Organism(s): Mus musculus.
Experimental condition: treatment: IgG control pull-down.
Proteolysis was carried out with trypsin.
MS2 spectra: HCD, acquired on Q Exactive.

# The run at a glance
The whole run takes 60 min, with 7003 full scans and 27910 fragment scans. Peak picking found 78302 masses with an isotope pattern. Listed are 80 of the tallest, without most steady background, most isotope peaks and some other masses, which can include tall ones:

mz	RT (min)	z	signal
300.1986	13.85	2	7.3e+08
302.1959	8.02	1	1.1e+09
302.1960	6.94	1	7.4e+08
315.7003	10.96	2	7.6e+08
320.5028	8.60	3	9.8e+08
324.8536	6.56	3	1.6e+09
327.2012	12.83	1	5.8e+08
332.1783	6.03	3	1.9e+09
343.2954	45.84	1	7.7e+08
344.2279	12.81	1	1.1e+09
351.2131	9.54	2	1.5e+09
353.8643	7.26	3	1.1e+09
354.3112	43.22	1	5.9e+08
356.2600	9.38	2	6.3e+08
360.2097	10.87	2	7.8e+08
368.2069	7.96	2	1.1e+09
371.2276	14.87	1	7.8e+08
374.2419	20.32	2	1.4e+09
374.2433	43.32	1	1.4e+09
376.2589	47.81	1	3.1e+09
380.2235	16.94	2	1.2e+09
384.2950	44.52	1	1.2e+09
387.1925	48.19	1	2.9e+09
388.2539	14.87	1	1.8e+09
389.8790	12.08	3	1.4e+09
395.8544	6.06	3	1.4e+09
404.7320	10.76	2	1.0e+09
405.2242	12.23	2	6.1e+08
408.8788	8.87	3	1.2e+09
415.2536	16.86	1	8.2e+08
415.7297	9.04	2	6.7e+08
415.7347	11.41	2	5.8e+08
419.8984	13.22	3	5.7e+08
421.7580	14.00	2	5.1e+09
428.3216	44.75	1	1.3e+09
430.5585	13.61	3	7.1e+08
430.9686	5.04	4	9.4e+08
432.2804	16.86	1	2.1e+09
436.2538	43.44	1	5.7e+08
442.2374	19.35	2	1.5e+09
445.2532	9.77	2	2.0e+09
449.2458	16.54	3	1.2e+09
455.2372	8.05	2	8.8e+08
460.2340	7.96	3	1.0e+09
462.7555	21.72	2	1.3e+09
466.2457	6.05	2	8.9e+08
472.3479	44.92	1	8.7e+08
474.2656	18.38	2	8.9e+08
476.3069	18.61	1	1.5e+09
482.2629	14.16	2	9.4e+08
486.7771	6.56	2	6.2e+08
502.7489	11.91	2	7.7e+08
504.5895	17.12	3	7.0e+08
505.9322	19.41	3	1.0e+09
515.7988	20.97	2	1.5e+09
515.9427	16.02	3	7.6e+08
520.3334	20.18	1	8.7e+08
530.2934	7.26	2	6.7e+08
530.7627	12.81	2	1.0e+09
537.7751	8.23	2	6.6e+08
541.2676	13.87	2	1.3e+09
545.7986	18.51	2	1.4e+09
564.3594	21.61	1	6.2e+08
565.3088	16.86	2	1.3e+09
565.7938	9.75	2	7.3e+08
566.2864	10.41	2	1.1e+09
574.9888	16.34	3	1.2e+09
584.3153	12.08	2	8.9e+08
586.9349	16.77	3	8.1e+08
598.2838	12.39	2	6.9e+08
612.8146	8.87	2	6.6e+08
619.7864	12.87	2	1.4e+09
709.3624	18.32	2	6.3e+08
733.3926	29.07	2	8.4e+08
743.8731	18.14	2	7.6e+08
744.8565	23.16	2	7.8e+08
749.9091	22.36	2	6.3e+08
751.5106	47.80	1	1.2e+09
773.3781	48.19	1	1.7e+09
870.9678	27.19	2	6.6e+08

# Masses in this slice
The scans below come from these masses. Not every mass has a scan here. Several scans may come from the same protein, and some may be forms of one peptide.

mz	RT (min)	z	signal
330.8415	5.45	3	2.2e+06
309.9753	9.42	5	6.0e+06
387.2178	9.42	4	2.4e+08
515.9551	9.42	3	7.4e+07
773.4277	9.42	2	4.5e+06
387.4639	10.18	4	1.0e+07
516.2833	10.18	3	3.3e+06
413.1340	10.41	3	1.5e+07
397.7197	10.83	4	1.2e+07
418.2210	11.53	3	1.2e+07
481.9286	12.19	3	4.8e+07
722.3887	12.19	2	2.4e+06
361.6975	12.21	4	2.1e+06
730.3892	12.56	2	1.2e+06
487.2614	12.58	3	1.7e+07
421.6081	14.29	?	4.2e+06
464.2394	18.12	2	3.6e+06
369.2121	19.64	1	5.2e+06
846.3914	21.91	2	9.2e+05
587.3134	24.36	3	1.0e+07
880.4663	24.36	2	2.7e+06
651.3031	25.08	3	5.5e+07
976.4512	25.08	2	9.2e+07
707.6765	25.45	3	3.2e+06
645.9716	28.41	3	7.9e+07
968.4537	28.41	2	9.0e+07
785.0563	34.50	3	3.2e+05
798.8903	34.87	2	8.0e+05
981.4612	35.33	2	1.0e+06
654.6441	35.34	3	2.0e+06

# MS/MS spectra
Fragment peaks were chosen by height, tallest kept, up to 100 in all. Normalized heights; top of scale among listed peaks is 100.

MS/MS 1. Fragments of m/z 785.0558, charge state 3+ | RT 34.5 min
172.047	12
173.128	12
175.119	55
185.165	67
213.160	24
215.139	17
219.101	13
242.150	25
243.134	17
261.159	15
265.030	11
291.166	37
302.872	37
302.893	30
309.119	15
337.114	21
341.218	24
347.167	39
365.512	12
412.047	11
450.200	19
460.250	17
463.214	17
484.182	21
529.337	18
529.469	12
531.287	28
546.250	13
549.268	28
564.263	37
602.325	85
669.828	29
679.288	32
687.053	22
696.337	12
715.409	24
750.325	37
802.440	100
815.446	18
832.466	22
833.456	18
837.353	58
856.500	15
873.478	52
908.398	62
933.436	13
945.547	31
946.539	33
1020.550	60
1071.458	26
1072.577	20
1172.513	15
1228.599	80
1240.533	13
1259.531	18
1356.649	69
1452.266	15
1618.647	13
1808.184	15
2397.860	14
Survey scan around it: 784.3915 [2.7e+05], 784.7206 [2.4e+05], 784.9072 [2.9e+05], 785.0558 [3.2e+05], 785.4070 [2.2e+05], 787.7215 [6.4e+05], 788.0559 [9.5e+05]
Marked peaks: y3 at 291.17; y5 at 463.21; y6 at 564.26; y7 at 679.29; y8 at 750.33; y9 at 837.35; y10 at 908.40; y11 at 1071.46; y12 at 1172.51; y13 at 1259.53; b5 at 529.34; b8 at 832.47; b9 at 945.55; y6-H2O at 546.25; b8-NH3 at 815.45
Candidates, best first:
1) SSLKLMATLFSTYASADTGDSGK isolated at M+2: confident, 99%

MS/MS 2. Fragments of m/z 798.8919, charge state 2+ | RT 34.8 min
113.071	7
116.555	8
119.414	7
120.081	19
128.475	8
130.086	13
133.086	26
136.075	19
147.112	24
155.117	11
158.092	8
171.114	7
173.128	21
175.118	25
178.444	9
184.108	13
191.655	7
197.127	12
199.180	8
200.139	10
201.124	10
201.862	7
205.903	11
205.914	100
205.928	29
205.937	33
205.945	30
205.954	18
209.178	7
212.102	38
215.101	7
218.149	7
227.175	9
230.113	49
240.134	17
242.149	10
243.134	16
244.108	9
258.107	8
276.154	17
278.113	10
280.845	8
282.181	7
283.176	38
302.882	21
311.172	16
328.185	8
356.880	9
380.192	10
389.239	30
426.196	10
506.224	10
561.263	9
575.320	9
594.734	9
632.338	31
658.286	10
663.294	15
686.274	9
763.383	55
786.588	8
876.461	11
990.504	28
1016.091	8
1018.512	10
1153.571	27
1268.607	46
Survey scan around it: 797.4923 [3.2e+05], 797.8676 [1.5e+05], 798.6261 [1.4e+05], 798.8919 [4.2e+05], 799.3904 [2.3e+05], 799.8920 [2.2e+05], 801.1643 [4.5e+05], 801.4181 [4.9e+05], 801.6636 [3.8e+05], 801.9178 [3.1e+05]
Marked peaks: y1 at 147.11; y2 at 276.15; y3 at 389.24; y4 at 575.32; y5 at 632.34; y6 at 763.38; y7 at 876.46; y8 at 990.50; y9 at 1153.57; y10 at 1268.61; b3 at 230.11; y1-NH3 at 130.09; b3-H2O at 212.10; b4-H2O at 311.17; b5-H2O at 426.20; internal-DYNI at 506.22; immonium Y at 136.08
Candidates, best first:
1) AGTVDYNIMGWLEK: confident, 99%

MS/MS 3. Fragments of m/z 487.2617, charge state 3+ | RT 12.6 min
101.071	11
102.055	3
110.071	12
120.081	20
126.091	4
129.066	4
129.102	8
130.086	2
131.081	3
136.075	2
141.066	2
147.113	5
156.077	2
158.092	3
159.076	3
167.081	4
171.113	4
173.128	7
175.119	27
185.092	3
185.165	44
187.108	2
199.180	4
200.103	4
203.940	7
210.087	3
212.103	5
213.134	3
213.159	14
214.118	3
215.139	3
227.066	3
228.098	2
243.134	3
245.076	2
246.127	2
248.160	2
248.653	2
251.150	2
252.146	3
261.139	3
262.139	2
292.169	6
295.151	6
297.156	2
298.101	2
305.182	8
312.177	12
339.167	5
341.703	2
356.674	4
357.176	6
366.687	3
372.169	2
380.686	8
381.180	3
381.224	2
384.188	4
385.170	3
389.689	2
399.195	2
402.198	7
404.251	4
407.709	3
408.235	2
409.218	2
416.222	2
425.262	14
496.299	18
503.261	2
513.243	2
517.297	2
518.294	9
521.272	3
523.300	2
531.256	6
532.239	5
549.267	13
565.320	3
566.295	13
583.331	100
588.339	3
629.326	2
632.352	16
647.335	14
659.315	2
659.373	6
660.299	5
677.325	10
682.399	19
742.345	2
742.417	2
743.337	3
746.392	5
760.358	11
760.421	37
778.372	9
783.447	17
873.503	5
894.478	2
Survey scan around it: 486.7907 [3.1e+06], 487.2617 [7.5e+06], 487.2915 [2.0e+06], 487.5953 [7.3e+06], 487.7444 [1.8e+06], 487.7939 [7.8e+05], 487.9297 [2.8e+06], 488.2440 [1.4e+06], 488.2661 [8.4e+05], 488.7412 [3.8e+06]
Marked peaks: y1 at 175.12; y2 at 312.18; y3 at 425.26; y3++ at 213.13; y4 at 496.30; y4++ at 248.65; y5 at 583.33; y5++ at 292.17; y6 at 682.40; y6++ at 341.70; y7 at 783.45; b1 at 171.11; b4 at 402.20; b5 at 549.27; b6 at 677.33; b6++ at 339.17; b7 at 778.37; b7++ at 389.69; y1-NH3 at 158.09; y2-NH3 at 295.15; y3-NH3 at 408.24; y5-H2O at 565.32; y8-NH3 at 894.48; y9-NH3++ at 521.27; b3-H2O at 297.16; b4-H2O at 384.19; b4-NH3 at 385.17; b5-H2O at 531.26; b5-NH3 at 532.24; b6-H2O at 659.32; b6-NH3 at 660.30; b7-H2O at 760.36; b7-H2O++ at 380.69; b7-NH3++ at 381.18; internal-SA-CO at 131.08; internal-SA-H2O at 141.07; internal-SA at 159.08; internal-VS at 187.11; internal-LH at 251.15; internal-SALH at 409.22; immonium Q at 101.07; immonium H at 110.07; immonium F at 120.08
Candidates, best first:
1) [Acetyl]-KGSSFQTVSALHR: confident, 99%

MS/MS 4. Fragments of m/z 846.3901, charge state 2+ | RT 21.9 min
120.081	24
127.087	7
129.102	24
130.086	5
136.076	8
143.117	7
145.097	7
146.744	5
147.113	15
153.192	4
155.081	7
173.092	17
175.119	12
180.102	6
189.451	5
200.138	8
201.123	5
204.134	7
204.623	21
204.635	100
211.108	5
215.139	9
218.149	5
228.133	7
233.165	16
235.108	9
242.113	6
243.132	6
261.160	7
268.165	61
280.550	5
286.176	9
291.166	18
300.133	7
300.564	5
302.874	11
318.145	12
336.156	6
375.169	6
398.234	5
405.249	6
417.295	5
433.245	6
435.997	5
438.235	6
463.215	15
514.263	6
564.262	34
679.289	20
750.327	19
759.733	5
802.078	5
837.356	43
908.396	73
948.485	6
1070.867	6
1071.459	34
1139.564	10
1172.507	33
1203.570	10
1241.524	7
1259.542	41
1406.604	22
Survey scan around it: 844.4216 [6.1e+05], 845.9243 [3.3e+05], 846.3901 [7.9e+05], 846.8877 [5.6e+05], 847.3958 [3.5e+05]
Marked peaks: y1 at 147.11; y2 at 204.13; y3 at 291.17; y5 at 463.22; y6 at 564.26; y7 at 679.29; y8 at 750.33; y9 at 837.36; y10 at 908.40; y11 at 1071.46; y12 at 1172.51; y13 at 1259.54; y14 at 1406.60; b2 at 173.09; b3 at 286.18; b4 at 433.25; y1-H2O at 129.10; y1-NH3 at 130.09; y13-H2O at 1241.52; b2-H2O at 155.08; b3-H2O at 268.17; a2 at 145.10; a4 at 405.25; internal-TL at 215.14; internal-LF-CO at 233.17; internal-FS at 235.11; internal-LF at 261.16; internal-FST-H2O at 318.15; internal-FST at 336.16; immonium F at 120.08; immonium Y at 136.08
Candidates, best first:
1) ATLFSTYASADTGDSGK: confident, 99%

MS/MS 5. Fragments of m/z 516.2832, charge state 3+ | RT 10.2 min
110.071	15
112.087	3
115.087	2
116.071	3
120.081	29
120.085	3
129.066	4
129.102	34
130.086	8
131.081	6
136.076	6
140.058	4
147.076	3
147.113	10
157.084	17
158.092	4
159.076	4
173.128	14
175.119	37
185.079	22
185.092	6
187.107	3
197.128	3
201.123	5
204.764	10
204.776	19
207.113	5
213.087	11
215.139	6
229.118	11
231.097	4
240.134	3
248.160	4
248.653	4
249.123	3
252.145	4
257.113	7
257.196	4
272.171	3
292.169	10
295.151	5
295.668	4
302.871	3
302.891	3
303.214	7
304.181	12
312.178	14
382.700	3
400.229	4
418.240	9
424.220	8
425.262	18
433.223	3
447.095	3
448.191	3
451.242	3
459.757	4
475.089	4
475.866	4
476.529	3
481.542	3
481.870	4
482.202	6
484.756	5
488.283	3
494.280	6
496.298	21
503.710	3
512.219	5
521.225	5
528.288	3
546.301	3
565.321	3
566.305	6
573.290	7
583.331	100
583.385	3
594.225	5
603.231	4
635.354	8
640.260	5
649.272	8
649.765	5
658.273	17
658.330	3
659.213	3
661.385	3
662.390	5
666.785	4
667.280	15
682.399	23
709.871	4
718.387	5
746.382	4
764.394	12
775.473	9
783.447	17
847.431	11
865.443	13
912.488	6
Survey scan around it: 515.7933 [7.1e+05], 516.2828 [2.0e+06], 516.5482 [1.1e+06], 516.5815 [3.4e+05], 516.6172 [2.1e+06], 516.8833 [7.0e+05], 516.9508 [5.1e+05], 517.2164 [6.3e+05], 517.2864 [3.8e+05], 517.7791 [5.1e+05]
Against scan 3, the neutral mass is about 87.06 Da heavier. The peaks in common include scan 3's y2, y3, y4, y4++, y5, y5++, y6 and y7. Shifted by that mass, divided by the ion's charge: scan 3's b6 to 764.39 (b7 here), b6++ to 382.70 (b7++ here), b7 to 865.44 (b8 here), b7++ to 433.22 (b8++ here).
Marked peaks: y1 at 175.12; y2 at 312.18; y3 at 425.26; y4 at 496.30; y4++ at 248.65; y5 at 583.33; y5++ at 292.17; y6 at 682.40; y7 at 783.45; y8 at 912.49; y13++ at 709.87; b2 at 257.20; b2++ at 129.10; b5 at 488.28; b6 at 635.35; b7 at 764.39; b7++ at 382.70; b8 at 865.44; b8++ at 433.22; y1-NH3 at 158.09; y2-NH3 at 295.15; y5-H2O at 565.32; y5-NH3 at 566.31; b7-H2O at 746.38; b8-H2O at 847.43; b8-H2O++ at 424.22; internal-SA-CO at 131.08; internal-SA at 159.08; internal-TV-CO at 173.13; internal-VS at 187.11; internal-TV at 201.12; internal-Q[Deamidated]T-H2O at 213.09; internal-Q[Deamidated]T at 231.10; immonium H at 110.07; immonium R-NH3 at 112.09; immonium F at 120.08
Candidates, best first:
1) KKGSSFQ[Deamidated]TVSALHR: confident, 99%

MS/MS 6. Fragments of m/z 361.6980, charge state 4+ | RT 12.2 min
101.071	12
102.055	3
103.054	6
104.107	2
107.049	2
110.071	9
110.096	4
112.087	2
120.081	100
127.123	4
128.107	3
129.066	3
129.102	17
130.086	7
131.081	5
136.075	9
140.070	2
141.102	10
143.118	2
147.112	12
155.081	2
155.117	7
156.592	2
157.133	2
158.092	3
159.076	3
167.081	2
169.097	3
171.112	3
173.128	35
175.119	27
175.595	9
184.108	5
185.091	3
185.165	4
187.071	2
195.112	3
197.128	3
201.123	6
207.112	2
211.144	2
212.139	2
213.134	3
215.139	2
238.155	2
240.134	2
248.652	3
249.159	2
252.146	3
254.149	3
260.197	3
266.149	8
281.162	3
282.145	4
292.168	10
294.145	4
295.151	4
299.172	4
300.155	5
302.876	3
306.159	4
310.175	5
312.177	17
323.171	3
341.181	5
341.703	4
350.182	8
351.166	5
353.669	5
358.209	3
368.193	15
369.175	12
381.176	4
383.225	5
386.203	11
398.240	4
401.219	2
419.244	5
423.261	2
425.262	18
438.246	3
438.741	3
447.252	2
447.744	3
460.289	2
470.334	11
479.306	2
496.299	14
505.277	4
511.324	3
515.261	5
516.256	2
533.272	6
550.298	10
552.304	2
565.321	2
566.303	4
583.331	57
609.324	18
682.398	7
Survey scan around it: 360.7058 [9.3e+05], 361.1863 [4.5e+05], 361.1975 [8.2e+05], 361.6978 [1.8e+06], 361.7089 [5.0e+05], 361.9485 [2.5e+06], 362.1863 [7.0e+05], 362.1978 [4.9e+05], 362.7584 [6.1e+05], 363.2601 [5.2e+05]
Against scan 3, the neutral mass is about 16.00 Da lighter. The peaks in common include that scan's y3, y3++, y4, y4++, y5, y5++, y6 and y6++. Shifted by that mass: scan 3's b1 to 155.12, b4 to 386.20, b5 to 533.27.
Marked peaks: y1 at 175.12; y2 at 312.18; y2++ at 156.59; y3 at 425.26; y3++ at 213.13; y4 at 496.30; y4++ at 248.65; y5 at 583.33; y5++ at 292.17; y5+++ at 195.11; y6 at 682.40; y6++ at 341.70; y12++++ at 323.17; b1 at 155.12; b2 at 212.14; b3 at 299.17; b4 at 386.20; b5 at 533.27; y1-NH3 at 158.09; y2-NH3 at 295.15; y5-H2O at 565.32; y5-NH3 at 566.30; y7-H2O++ at 383.23; y8-H2O++ at 447.25; y8-NH3++ at 447.74; b3-H2O at 281.16; b3-NH3 at 282.15; b4-H2O at 368.19; b4-NH3 at 369.18; b4-NH3++ at 185.09; b5-H2O at 515.26; a1 at 127.12; a4 at 358.21; a5 at 505.28; internal-SA-CO at 131.08; internal-SA at 159.08; internal-TV-CO at 173.13; internal-TV at 201.12; immonium Q at 101.07; immonium H at 110.07; immonium R-NH3 at 112.09; immonium F at 120.08
Candidates, best first:
1) [Delta:H(2)C(2)]-KGSSFQTVSALHR: fairly confident, 85%

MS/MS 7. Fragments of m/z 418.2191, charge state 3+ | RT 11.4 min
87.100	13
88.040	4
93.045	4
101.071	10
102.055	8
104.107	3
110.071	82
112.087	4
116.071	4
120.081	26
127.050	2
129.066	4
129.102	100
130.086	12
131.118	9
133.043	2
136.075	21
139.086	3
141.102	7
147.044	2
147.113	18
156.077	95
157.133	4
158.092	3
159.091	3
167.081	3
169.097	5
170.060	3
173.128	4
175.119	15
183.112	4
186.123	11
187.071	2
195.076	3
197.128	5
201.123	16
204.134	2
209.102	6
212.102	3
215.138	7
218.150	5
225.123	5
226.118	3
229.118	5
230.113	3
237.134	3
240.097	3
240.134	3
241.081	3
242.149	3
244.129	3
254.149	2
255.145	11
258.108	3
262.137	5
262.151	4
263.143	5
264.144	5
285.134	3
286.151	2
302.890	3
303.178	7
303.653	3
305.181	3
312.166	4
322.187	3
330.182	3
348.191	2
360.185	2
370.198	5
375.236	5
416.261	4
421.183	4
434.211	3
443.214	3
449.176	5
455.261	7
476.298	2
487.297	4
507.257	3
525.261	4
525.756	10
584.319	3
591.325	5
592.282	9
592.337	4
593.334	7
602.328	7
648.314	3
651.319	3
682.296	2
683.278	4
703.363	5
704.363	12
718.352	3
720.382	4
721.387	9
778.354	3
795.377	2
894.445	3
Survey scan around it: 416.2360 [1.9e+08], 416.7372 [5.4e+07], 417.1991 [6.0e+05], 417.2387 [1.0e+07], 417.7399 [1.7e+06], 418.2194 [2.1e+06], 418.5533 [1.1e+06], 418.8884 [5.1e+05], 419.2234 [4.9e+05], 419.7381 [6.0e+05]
Marked peaks: y1 at 156.08; y2 at 255.15; y4 at 455.26; y5 at 602.33; y6++ at 370.20; b2 at 186.12; b6 at 651.32; b8++ at 443.21; y2-H2O at 237.13; y5-H2O at 584.32; y9-H2O++ at 525.26; y9-NH3++ at 525.76; b2-NH3 at 169.10; b8-H2O++ at 434.21; internal-FSL-H2O at 330.18; internal-FSL at 348.19; immonium Q at 101.07; immonium E at 102.06; immonium H at 110.07; immonium F at 120.08
Candidates, best first:
1) GKQEAHFSLVH: confident, 98%

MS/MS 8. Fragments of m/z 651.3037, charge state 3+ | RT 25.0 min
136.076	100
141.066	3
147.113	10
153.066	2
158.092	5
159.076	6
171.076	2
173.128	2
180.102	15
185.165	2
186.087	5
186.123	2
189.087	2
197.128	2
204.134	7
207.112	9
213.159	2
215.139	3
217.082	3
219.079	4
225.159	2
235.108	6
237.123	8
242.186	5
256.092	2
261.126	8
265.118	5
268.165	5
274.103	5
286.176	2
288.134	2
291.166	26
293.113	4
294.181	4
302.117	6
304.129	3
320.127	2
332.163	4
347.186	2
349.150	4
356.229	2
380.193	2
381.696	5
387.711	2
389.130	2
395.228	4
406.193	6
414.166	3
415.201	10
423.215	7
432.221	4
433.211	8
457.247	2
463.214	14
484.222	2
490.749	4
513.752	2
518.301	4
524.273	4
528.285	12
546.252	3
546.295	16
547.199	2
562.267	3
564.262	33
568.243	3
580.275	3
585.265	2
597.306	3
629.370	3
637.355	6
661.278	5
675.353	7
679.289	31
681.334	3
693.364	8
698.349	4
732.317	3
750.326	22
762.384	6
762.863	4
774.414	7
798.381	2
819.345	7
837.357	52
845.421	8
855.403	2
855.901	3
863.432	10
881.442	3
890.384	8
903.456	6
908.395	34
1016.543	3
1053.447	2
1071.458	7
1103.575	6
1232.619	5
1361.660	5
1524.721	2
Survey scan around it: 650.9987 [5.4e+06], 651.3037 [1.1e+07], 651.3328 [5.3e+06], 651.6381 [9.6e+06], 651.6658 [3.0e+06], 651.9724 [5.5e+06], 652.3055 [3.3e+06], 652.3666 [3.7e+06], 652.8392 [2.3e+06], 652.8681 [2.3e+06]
Relative to scan 4, the neutral mass is about 260.12 Da heavier. The peaks in common include scan 4's y3, y5, y6, y7, y8, y9, y10 and y11. Moved by the same mass: scan 4's b2 to 433.21 (b4 here), b3 to 546.30 (b5 here), b4 to 693.36 (b6 here).
Marked peaks: y1 at 147.11; y2 at 204.13; y3 at 291.17; y4 at 406.19; y5 at 463.21; y6 at 564.26; y7 at 679.29; y8 at 750.33; y9 at 837.36; y10 at 908.40; y11 at 1071.46; b2 at 261.13; b3 at 332.16; b4 at 433.21; b5 at 546.30; b6 at 693.36; b8 at 881.44; y2-H2O at 186.12; y6-H2O at 546.25; y7-H2O at 661.28; y8-H2O at 732.32; y9-H2O at 819.35; y10-H2O at 890.38; y11-H2O at 1053.45; b2-CH4SO at 197.13; b3-CH4SO at 268.17; b4-H2O at 415.20; b5-H2O at 528.29; b6-H2O at 675.35; b7-H2O at 762.38; b8-H2O at 863.43; a5 at 518.30; internal-AS-H2O at 141.07; internal-AS at 159.08; internal-ST-H2O at 171.08; internal-ST at 189.09; internal-FS-CO at 207.11; internal-TL at 215.14; internal-DT at 217.08; internal-M[Oxidation]A at 219.08; internal-FS at 235.11; internal-TY-CO at 237.12; internal-SAD-H2O at 256.09; internal-TY at 265.12; internal-SAD at 274.10; internal-ATL at 286.18; internal-M[Oxidation]AT-H2O at 302.12; internal-M[Oxidation]AT at 320.13; internal-DTGD at 389.13; immonium Y at 136.08
Candidates, best first:
1) LM[Oxidation]ATLFSTYASADTGDSGK: confident, 99%

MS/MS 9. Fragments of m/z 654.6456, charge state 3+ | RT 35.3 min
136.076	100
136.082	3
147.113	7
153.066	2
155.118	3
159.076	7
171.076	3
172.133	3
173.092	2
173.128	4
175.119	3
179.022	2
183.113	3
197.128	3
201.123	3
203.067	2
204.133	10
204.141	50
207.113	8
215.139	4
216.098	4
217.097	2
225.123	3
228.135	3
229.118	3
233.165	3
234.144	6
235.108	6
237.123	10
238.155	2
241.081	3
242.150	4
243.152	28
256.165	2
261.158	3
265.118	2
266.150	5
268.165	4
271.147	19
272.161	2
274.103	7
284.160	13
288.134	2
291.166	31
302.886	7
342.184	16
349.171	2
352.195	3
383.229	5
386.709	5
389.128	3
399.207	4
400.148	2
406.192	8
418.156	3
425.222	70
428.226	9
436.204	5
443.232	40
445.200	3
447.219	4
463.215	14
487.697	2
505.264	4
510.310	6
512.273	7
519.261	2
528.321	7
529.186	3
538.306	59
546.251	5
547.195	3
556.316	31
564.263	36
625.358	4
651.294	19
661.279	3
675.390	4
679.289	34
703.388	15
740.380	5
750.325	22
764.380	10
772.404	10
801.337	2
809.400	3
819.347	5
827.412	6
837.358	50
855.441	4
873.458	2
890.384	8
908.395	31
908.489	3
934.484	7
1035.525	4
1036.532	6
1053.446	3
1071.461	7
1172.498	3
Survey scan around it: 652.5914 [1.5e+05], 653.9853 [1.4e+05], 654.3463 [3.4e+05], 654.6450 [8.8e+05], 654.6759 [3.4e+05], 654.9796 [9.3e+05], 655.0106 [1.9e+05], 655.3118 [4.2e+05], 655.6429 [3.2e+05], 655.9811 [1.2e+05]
Against scan 8, the neutral mass is about 10.03 Da heavier. Recurring here: that scan's y4, y5, y6, y7, y8, y9, y10 and y11. Moved by the same mass: that scan's b2 to 271.15, b3 to 342.18, b4 to 443.23, b5 to 556.32, b6 to 703.39.
Marked peaks: y1 at 147.11; y2 at 204.13; y3 at 291.17; y4 at 406.19; y5 at 463.22; y6 at 564.26; y7 at 679.29; y8 at 750.33; y9 at 837.36; y10 at 908.40; y11 at 1071.46; y12 at 1172.50; b2 at 271.15; b3 at 342.18; b4 at 443.23; b5 at 556.32; b6 at 703.39; y5-H2O at 445.20; y6-H2O at 546.25; y7-H2O at 661.28; y9-H2O at 819.35; y10-H2O at 890.38; y11-H2O at 1053.45; b4-H2O at 425.22; b5-H2O at 538.31; b7-H2O at 772.40; b8-H2O at 873.46; a2 at 243.15; a5 at 528.32; a6 at 675.39; internal-AS at 159.08; internal-AT at 173.09; internal-TL-H2O at 197.13; internal-DS at 203.07; internal-FS-CO at 207.11; internal-TL at 215.14; internal-FS-H2O at 217.10; internal-LF-CO at 233.17; internal-FS at 235.11; internal-TY-CO at 237.12; internal-LF at 261.16; internal-TY at 265.12; internal-SAD at 274.10; internal-DTGD at 389.13; immonium Y at 136.08
Candidates, best first:
1) [Delta:H(2)C(2)]-LMATLFSTYASADTGDSGK: fairly confident, 90%

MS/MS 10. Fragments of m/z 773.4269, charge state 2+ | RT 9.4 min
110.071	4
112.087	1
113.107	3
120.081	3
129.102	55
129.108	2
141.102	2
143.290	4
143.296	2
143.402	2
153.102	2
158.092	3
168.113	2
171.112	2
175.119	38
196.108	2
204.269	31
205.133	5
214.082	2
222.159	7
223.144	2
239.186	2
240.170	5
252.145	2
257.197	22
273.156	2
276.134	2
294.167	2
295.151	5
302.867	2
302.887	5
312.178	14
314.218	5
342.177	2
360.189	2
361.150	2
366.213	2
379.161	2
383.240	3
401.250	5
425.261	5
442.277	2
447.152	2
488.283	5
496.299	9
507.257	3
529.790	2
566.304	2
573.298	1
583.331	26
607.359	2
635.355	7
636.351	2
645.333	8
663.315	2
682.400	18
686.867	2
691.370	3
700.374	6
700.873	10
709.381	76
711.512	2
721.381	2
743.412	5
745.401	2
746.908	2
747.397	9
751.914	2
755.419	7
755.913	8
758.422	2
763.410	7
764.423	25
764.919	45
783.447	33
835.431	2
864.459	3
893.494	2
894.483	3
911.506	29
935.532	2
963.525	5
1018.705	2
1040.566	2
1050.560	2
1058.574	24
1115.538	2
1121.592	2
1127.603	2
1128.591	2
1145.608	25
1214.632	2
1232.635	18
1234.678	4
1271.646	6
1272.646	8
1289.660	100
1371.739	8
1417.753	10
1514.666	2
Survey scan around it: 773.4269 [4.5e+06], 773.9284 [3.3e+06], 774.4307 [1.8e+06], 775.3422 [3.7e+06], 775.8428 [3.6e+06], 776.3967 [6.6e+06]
Relative to scan 5, this peptide measures about 0.99 Da lighter. Recurring here: that scan's b6, y1, y2, y3, y4, y5, y6 and y7. Shifted by that mass, divided by the ion's charge: scan 5's b7 to 763.41, b8 to 864.46, y8 to 911.51, y13++ to 709.38.
Marked peaks: y1 at 175.12; y2 at 312.18; y3 at 425.26; y4 at 496.30; y5 at 583.33; y6 at 682.40; y7 at 783.45; y8 at 911.51; y9 at 1058.57; y9++ at 529.79; y10 at 1145.61; y11 at 1232.64; y12 at 1289.66; y12++ at 645.33; y13 at 1417.75; y13++ at 709.38; b2 at 257.20; b3 at 314.22; b4 at 401.25; b5 at 488.28; b6 at 635.36; b7 at 763.41; b8 at 864.46; b9 at 963.53; b10 at 1050.56; b11 at 1121.59; b12 at 1234.68; b13 at 1371.74; y1-NH3 at 158.09; y2-H2O at 294.17; y2-NH3 at 295.15; y5-NH3 at 566.30; y8-H2O at 893.49; y8-NH3 at 894.48; y9-H2O at 1040.57; y10-H2O at 1127.60; y11-H2O at 1214.63; y12-H2O at 1271.65; y13-H2O++ at 700.37; y13-NH3++ at 700.87; b2-H2O at 239.19; b2-NH3 at 240.17; b4-H2O at 383.24; b7-H2O at 745.40; a6 at 607.36; a9 at 935.53; prec-H2O++ at 764.42; prec-NH3++ at 764.92; internal-KGS at 273.16; internal-FQ at 276.13; internal-KGSS at 360.19; internal-GSSF at 379.16; immonium H at 110.07; immonium R-NH3 at 112.09; immonium F at 120.08; y12-H2O isotope at 1272.65
Candidates, best first:
1) KKGSSFQTVSALHR: confident, 99%

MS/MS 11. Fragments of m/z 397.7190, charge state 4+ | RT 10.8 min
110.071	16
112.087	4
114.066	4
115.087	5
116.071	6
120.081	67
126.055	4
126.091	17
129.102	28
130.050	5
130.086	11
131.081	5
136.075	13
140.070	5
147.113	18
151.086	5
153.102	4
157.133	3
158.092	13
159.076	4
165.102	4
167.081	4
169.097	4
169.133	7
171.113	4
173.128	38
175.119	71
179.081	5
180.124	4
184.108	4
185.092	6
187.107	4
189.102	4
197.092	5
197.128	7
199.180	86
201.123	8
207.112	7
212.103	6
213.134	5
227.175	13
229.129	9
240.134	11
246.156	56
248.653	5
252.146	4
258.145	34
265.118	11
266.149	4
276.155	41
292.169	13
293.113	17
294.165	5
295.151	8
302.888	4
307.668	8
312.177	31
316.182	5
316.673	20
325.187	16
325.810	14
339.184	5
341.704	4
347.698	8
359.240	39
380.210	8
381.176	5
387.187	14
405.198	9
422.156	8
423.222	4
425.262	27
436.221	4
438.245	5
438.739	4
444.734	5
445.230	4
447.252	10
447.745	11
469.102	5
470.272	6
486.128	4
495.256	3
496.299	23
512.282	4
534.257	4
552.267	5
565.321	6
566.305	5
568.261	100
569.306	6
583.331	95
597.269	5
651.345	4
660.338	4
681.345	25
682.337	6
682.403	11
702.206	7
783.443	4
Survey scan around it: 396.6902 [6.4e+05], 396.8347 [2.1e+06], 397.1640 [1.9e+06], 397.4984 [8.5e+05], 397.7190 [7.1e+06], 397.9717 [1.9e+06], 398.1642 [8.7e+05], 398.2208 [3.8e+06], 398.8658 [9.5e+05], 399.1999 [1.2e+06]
Marked peaks: y1 at 175.12; y2 at 312.18; y3 at 425.26; y3++ at 213.13; y4 at 496.30; y4++ at 248.65; y5 at 583.33; y5++ at 292.17; y6 at 682.40; y6++ at 341.70; y7 at 783.44; b1 at 171.11; b6++ at 339.18; y1-NH3 at 158.09; y2-H2O at 294.17; y2-NH3 at 295.15; y5-H2O at 565.32; y5-NH3 at 566.31; y8-H2O++ at 447.25; y8-NH3++ at 447.75; b5-H2O at 512.28; b6-NH3 at 660.34; b8-H2O++ at 444.73; internal-VSA-H2O at 240.13; internal-VSA at 258.15; immonium H at 110.07; immonium R-NH3 at 112.09; immonium F at 120.08
Candidates, best first:
1) [Acetyl]-KKGSSFQTVSALHR: tentative, 45%
2) KK[Acetyl]GSSFQTVSALHR: doubtful, 35%
3) K[Acetyl]KGSSFQTVSALHR: doubtful, 20%
The doubt is over which residue is modified.

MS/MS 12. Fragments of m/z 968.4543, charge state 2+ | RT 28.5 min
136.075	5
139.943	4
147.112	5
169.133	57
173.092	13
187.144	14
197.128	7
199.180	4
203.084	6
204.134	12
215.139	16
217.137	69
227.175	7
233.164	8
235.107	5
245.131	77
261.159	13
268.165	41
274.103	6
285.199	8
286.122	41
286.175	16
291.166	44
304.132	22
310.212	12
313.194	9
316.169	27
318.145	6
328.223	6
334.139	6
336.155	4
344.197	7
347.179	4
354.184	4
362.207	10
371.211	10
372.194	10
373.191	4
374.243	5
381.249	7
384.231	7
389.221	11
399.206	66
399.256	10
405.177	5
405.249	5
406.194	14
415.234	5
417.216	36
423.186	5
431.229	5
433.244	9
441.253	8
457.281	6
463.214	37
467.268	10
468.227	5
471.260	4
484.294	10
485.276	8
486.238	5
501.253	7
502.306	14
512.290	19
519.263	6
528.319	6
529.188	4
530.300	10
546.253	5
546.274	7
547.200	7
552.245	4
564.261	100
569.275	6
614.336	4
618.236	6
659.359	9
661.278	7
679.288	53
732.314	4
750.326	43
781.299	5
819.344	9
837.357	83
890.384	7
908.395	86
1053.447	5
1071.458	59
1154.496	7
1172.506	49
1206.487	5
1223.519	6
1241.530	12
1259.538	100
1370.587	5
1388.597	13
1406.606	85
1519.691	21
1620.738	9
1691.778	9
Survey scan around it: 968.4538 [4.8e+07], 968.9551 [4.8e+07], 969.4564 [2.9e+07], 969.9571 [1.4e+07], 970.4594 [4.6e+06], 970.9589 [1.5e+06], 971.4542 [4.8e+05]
Relative to scan 8, the neutral mass is about 16.00 Da lighter. The peaks in common include scan 8's y4, y5, y6, y7, y8, y9, y10 and y11. Moved by the same mass: scan 8's b2 to 245.13, b3 to 316.17, b4 to 417.22, b5 to 530.30.
Marked peaks: y1 at 147.11; y2 at 204.13; y3 at 291.17; y4 at 406.19; y5 at 463.21; y6 at 564.26; y7 at 679.29; y8 at 750.33; y9 at 837.36; y10 at 908.40; y11 at 1071.46; y12 at 1172.51; y13 at 1259.54; y14 at 1406.61; y15 at 1519.69; y16 at 1620.74; y17 at 1691.78; b2 at 245.13; b3 at 316.17; b4 at 417.22; b5 at 530.30; y6-H2O at 546.25; y7-H2O at 661.28; y8-H2O at 732.31; y9-H2O at 819.34; y10-H2O at 890.38; y11-H2O at 1053.45; y12-H2O at 1154.50; y13-H2O at 1241.53; y14-H2O at 1388.60; b4-H2O at 399.21; b5-H2O at 512.29; b6-H2O at 659.36; a2 at 217.14; a4 at 389.22; a5 at 502.31; internal-AT at 173.09; internal-TL-CO at 187.14; internal-TL-H2O at 197.13; internal-MA at 203.08; internal-TL at 215.14; internal-LF-CO at 233.16; internal-FS at 235.11; internal-LF at 261.16; internal-ATL-H2O at 268.17; internal-SAD at 274.10; internal-MAT-H2O at 286.12; internal-ATL at 286.18; internal-MAT at 304.13; internal-FST-H2O at 318.15; internal-FST at 336.16; internal-TLF-H2O at 344.20; internal-TLF at 362.21; internal-STYA at 423.19; internal-ATLF at 433.24; immonium Y at 136.08
Candidates, best first:
1) LMATLFSTYASADTGDSGK: confident, 99%

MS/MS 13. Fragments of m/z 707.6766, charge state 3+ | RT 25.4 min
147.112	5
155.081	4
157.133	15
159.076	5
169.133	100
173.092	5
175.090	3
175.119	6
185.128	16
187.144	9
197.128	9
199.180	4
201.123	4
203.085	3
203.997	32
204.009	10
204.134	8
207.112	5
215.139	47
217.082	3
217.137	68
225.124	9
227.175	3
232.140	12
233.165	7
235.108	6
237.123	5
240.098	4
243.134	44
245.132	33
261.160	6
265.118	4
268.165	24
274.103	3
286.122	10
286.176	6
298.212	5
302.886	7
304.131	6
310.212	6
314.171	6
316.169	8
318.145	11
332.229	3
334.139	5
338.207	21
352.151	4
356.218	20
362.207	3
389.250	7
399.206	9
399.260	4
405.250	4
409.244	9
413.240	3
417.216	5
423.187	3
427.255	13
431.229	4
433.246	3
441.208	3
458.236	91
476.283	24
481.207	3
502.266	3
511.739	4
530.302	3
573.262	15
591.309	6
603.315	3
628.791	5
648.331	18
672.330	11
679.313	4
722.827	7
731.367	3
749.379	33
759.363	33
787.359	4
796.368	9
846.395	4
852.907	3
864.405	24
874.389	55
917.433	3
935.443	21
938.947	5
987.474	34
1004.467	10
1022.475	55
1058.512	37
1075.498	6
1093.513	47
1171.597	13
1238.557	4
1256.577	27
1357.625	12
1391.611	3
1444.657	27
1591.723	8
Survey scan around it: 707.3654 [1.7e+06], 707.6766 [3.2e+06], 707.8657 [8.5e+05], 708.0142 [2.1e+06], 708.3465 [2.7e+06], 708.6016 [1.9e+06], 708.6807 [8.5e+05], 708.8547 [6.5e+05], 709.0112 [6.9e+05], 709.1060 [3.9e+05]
Compared with scan 12, this peptide measures about 185.11 Da heavier. Shared peaks include that scan's b2, b3, b4, b5, y1 and y2. Shifted by that mass: scan 12's y3 to 476.28 (y5 here), y4 to 591.31 (y6 here), y5 to 648.33 (y7 here), y6 to 749.38 (y8 here), y7 to 864.41 (y9 here).
Marked peaks: y1 at 147.11; y2 at 204.13; y3 at 332.23; y4 at 389.25; y5 at 476.28; y6 at 591.31; y7 at 648.33; y8 at 749.38; y9 at 864.41; y10 at 935.44; y11 at 1022.48; y11++ at 511.74; y12 at 1093.51; y13 at 1256.58; y13++ at 628.79; y14 at 1357.63; y14++ at 679.31; y15 at 1444.66; y15++ at 722.83; y16 at 1591.72; y16++ at 796.37; y17++ at 852.91; y19++ at 938.95; y20++ at 1004.47; b2 at 245.13; b3 at 316.17; b4 at 417.22; b5 at 530.30; y8-H2O at 731.37; y9-H2O at 846.40; y10-H2O at 917.43; y12-H2O at 1075.50; y13-H2O at 1238.56; y16-H2O++ at 787.36; b4-H2O at 399.21; a2 at 217.14; internal-ATL-H2O at 268.17; internal-SAD at 274.10; internal-MAT-H2O at 286.12; internal-ATL at 286.18; internal-MAT at 304.13; internal-STY-H2O at 334.14; internal-STY at 352.15; internal-TLF at 362.21; internal-STYA at 423.19; internal-ATLF at 433.25
Candidates, best first:
1) LMATLFSTYASADTGDSGKGK: confident, 99%

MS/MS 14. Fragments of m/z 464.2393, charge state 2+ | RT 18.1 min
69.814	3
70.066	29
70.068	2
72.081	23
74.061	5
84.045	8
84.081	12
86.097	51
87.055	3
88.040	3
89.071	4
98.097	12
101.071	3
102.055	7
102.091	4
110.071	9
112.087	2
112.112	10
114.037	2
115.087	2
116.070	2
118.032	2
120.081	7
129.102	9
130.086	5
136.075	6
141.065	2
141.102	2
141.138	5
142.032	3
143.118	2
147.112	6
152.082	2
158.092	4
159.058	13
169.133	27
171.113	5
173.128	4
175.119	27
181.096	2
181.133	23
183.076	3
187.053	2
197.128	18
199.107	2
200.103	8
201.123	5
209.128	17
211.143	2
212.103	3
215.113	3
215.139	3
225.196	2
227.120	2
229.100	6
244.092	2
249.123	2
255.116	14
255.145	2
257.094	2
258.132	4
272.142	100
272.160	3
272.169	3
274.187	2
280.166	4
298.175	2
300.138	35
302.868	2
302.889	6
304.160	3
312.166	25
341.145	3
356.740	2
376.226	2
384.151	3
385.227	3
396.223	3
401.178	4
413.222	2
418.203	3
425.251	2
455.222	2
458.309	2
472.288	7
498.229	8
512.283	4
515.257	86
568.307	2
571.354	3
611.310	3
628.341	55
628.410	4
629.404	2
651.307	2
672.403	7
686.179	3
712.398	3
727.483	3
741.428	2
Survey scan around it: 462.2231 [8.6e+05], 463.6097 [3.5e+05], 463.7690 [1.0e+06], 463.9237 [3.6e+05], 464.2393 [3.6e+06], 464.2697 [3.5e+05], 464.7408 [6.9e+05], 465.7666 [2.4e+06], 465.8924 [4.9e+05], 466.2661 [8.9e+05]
Marked peaks: y1 at 175.12; y2 at 304.16; y3 at 418.20; y4 at 515.26; y4++ at 258.13; y5 at 628.34; y6 at 741.43; b1 at 187.05; b2 at 300.14; b3 at 413.22; y1-NH3 at 158.09; y3-NH3 at 401.18; y4-NH3 at 498.23; y5-NH3 at 611.31; a1 at 159.06; a2 at 272.14; a3 at 385.23; internal-IP at 211.14; internal-PN at 212.10; internal-NE at 244.09; internal-PNE at 341.15; immonium P at 70.07; immonium E-H2O at 84.05; immonium L/I at 86.10; immonium N at 87.06; immonium E at 102.06; immonium R-NH3 at 112.09
Candidates, best first:
1) [Delta:H(2)C(2)]-C[Carbamidomethyl]IIPNER: fairly confident, 90%

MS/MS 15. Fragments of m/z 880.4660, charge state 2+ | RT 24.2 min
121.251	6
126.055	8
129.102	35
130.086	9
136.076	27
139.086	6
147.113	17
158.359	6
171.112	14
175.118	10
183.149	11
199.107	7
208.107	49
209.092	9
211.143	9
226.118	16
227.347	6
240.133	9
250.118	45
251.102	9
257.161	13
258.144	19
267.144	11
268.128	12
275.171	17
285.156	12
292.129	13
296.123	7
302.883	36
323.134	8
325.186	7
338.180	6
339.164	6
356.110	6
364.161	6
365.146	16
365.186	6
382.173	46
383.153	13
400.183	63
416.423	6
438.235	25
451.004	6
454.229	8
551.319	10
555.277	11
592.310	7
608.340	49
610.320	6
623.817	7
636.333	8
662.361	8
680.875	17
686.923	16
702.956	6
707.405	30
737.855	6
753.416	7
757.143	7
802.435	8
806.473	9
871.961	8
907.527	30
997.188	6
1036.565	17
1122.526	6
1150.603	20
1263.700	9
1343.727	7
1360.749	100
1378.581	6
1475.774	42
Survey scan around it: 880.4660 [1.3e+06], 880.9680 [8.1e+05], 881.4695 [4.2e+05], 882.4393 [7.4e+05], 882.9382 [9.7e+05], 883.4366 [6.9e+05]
Marked peaks: y1 at 147.11; y2 at 275.17; y3 at 438.24; y4 at 551.32; y5 at 608.34; y6 at 707.41; y7 at 806.47; y8 at 907.53; y9 at 1036.57; y10 at 1150.60; y11 at 1263.70; y12 at 1360.75; y12++ at 680.88; y13 at 1475.77; y14++ at 802.44; b2 at 285.16; b3 at 400.18; b5 at 610.32; y1-H2O at 129.10; y1-NH3 at 130.09; y2-NH3 at 258.14; y12-NH3 at 1343.73; b2-H2O at 267.14; b2-NH3 at 268.13; b3-H2O at 382.17; b3-NH3 at 383.15; b5-H2O at 592.31; a2 at 257.16; prec-NH3++ at 871.96; internal-GL at 171.11; internal-PL-CO at 183.15; internal-PL at 211.14; internal-YQ at 292.13; internal-PLN at 325.19; internal-PLNE at 454.23; internal-PLNET at 555.28; immonium Y at 136.08
Candidates, best first:
1) [Acetyl]-NKDPLNETVVGLYQK: fairly confident, 90%
2) NK[Acetyl]DPLNETVVGLYQK: doubtful, 5%
The doubt is over which residue is modified.

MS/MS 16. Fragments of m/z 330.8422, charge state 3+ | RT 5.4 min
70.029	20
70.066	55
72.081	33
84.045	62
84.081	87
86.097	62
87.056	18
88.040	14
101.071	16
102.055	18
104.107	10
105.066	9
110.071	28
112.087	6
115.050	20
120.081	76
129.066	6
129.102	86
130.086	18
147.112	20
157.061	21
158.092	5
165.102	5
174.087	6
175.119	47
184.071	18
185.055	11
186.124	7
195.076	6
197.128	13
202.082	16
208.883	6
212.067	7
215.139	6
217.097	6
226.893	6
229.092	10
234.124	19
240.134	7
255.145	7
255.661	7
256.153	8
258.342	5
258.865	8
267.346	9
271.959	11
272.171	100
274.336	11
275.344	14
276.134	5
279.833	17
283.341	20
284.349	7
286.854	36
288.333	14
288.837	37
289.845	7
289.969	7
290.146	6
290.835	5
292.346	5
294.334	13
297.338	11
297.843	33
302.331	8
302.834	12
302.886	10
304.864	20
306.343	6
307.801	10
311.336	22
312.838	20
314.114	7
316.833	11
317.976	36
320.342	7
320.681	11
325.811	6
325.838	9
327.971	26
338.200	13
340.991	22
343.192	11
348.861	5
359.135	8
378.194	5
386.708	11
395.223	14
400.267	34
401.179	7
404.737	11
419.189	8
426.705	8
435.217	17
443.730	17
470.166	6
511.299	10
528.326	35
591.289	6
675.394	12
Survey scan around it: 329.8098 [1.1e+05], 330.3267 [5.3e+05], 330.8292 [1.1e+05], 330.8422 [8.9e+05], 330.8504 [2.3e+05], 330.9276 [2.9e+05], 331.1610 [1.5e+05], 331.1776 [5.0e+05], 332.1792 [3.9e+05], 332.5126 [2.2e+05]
Marked peaks: y1 at 175.12; y2 at 272.17; y3 at 400.27; y4 at 528.33; y5 at 675.39; y5++ at 338.20; y6++ at 395.22; b2 at 202.08; y1-NH3 at 158.09; y2-NH3 at 255.15; y4-NH3 at 511.30; y4-NH3++ at 256.15; y6-NH3++ at 386.71; y7-NH3++ at 443.73; b2-H2O at 184.07; b2-NH3 at 185.06; a2 at 174.09; immonium P at 70.07; immonium Q-NH3 at 84.05; immonium K-NH3 at 84.08; immonium N at 87.06; immonium Q at 101.07; immonium R-NH3 at 112.09; immonium F at 120.08
Candidates, best first:
1) SNNFQKPR: confident, 99%

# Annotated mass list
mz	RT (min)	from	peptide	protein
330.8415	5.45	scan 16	SNNFQKPR	Myh6 (or a close relative)
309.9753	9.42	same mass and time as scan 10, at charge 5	KKGSSFQTVSALHR	Myh6 (or a close relative)
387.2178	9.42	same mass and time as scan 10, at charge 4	KKGSSFQTVSALHR	Myh6 (or a close relative)
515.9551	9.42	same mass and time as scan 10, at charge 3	KKGSSFQTVSALHR	Myh6 (or a close relative)
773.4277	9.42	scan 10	KKGSSFQTVSALHR	Myh6 (or a close relative)
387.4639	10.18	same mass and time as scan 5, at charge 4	KKGSSFQ[Deamidated]TVSALHR	Myh6 (or a close relative)
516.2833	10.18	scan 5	KKGSSFQ[Deamidated]TVSALHR	Myh6 (or a close relative)
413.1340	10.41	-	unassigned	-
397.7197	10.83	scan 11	[Acetyl]-KKGSSFQTVSALHR (site uncertain)	Myh6 (or a close relative)
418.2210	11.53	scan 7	GKQEAHFSLVH	Myh6 (or a close relative)
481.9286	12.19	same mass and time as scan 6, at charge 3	[Delta:H(2)C(2)]-KGSSFQTVSALHR	Myh6 (or a close relative)
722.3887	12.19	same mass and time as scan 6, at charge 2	[Delta:H(2)C(2)]-KGSSFQTVSALHR	Myh6 (or a close relative)
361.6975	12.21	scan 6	[Delta:H(2)C(2)]-KGSSFQTVSALHR	Myh6 (or a close relative)
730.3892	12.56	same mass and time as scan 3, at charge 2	[Acetyl]-KGSSFQTVSALHR	Myh6 (or a close relative)
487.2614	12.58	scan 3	[Acetyl]-KGSSFQTVSALHR	Myh6 (or a close relative)
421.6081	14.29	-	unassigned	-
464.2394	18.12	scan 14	[Delta:H(2)C(2)]-C[Carbamidomethyl]IIPNER	Myh6
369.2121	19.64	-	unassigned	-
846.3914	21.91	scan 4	ATLFSTYASADTGDSGK	Myh6
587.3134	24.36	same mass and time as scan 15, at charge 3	[Acetyl]-NKDPLNETVVGLYQK (site uncertain)	Myh6 (or a close relative)
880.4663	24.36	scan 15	[Acetyl]-NKDPLNETVVGLYQK (site uncertain)	Myh6 (or a close relative)
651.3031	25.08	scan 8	LM[Oxidation]ATLFSTYASADTGDSGK	Myh6
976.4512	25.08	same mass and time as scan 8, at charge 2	LM[Oxidation]ATLFSTYASADTGDSGK	Myh6
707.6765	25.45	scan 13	LMATLFSTYASADTGDSGKGK	Myh6
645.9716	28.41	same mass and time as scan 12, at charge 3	LMATLFSTYASADTGDSGK	Myh6
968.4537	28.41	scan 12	LMATLFSTYASADTGDSGK	Myh6
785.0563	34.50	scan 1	SSLKLMATLFSTYASADTGDSGK isolated at M+2	Myh6
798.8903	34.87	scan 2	AGTVDYNIMGWLEK	Myh6
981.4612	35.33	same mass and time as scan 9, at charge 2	[Delta:H(2)C(2)]-LMATLFSTYASADTGDSGK	Myh6
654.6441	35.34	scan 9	[Delta:H(2)C(2)]-LMATLFSTYASADTGDSGK	Myh6

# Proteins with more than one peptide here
- Scans 1, 2, 3, 4, 5, 6, 7, 8, 9, 10, 11, 12, 13, 14, 15 and 16: 11 peptides of Myosin-6 (Myh6, Q02566). These scans cover residues 561-568, 572-582, 584-637, 641-654 and 674-680 of its 1938 residues. 5 of the peptides could also come from a close relative.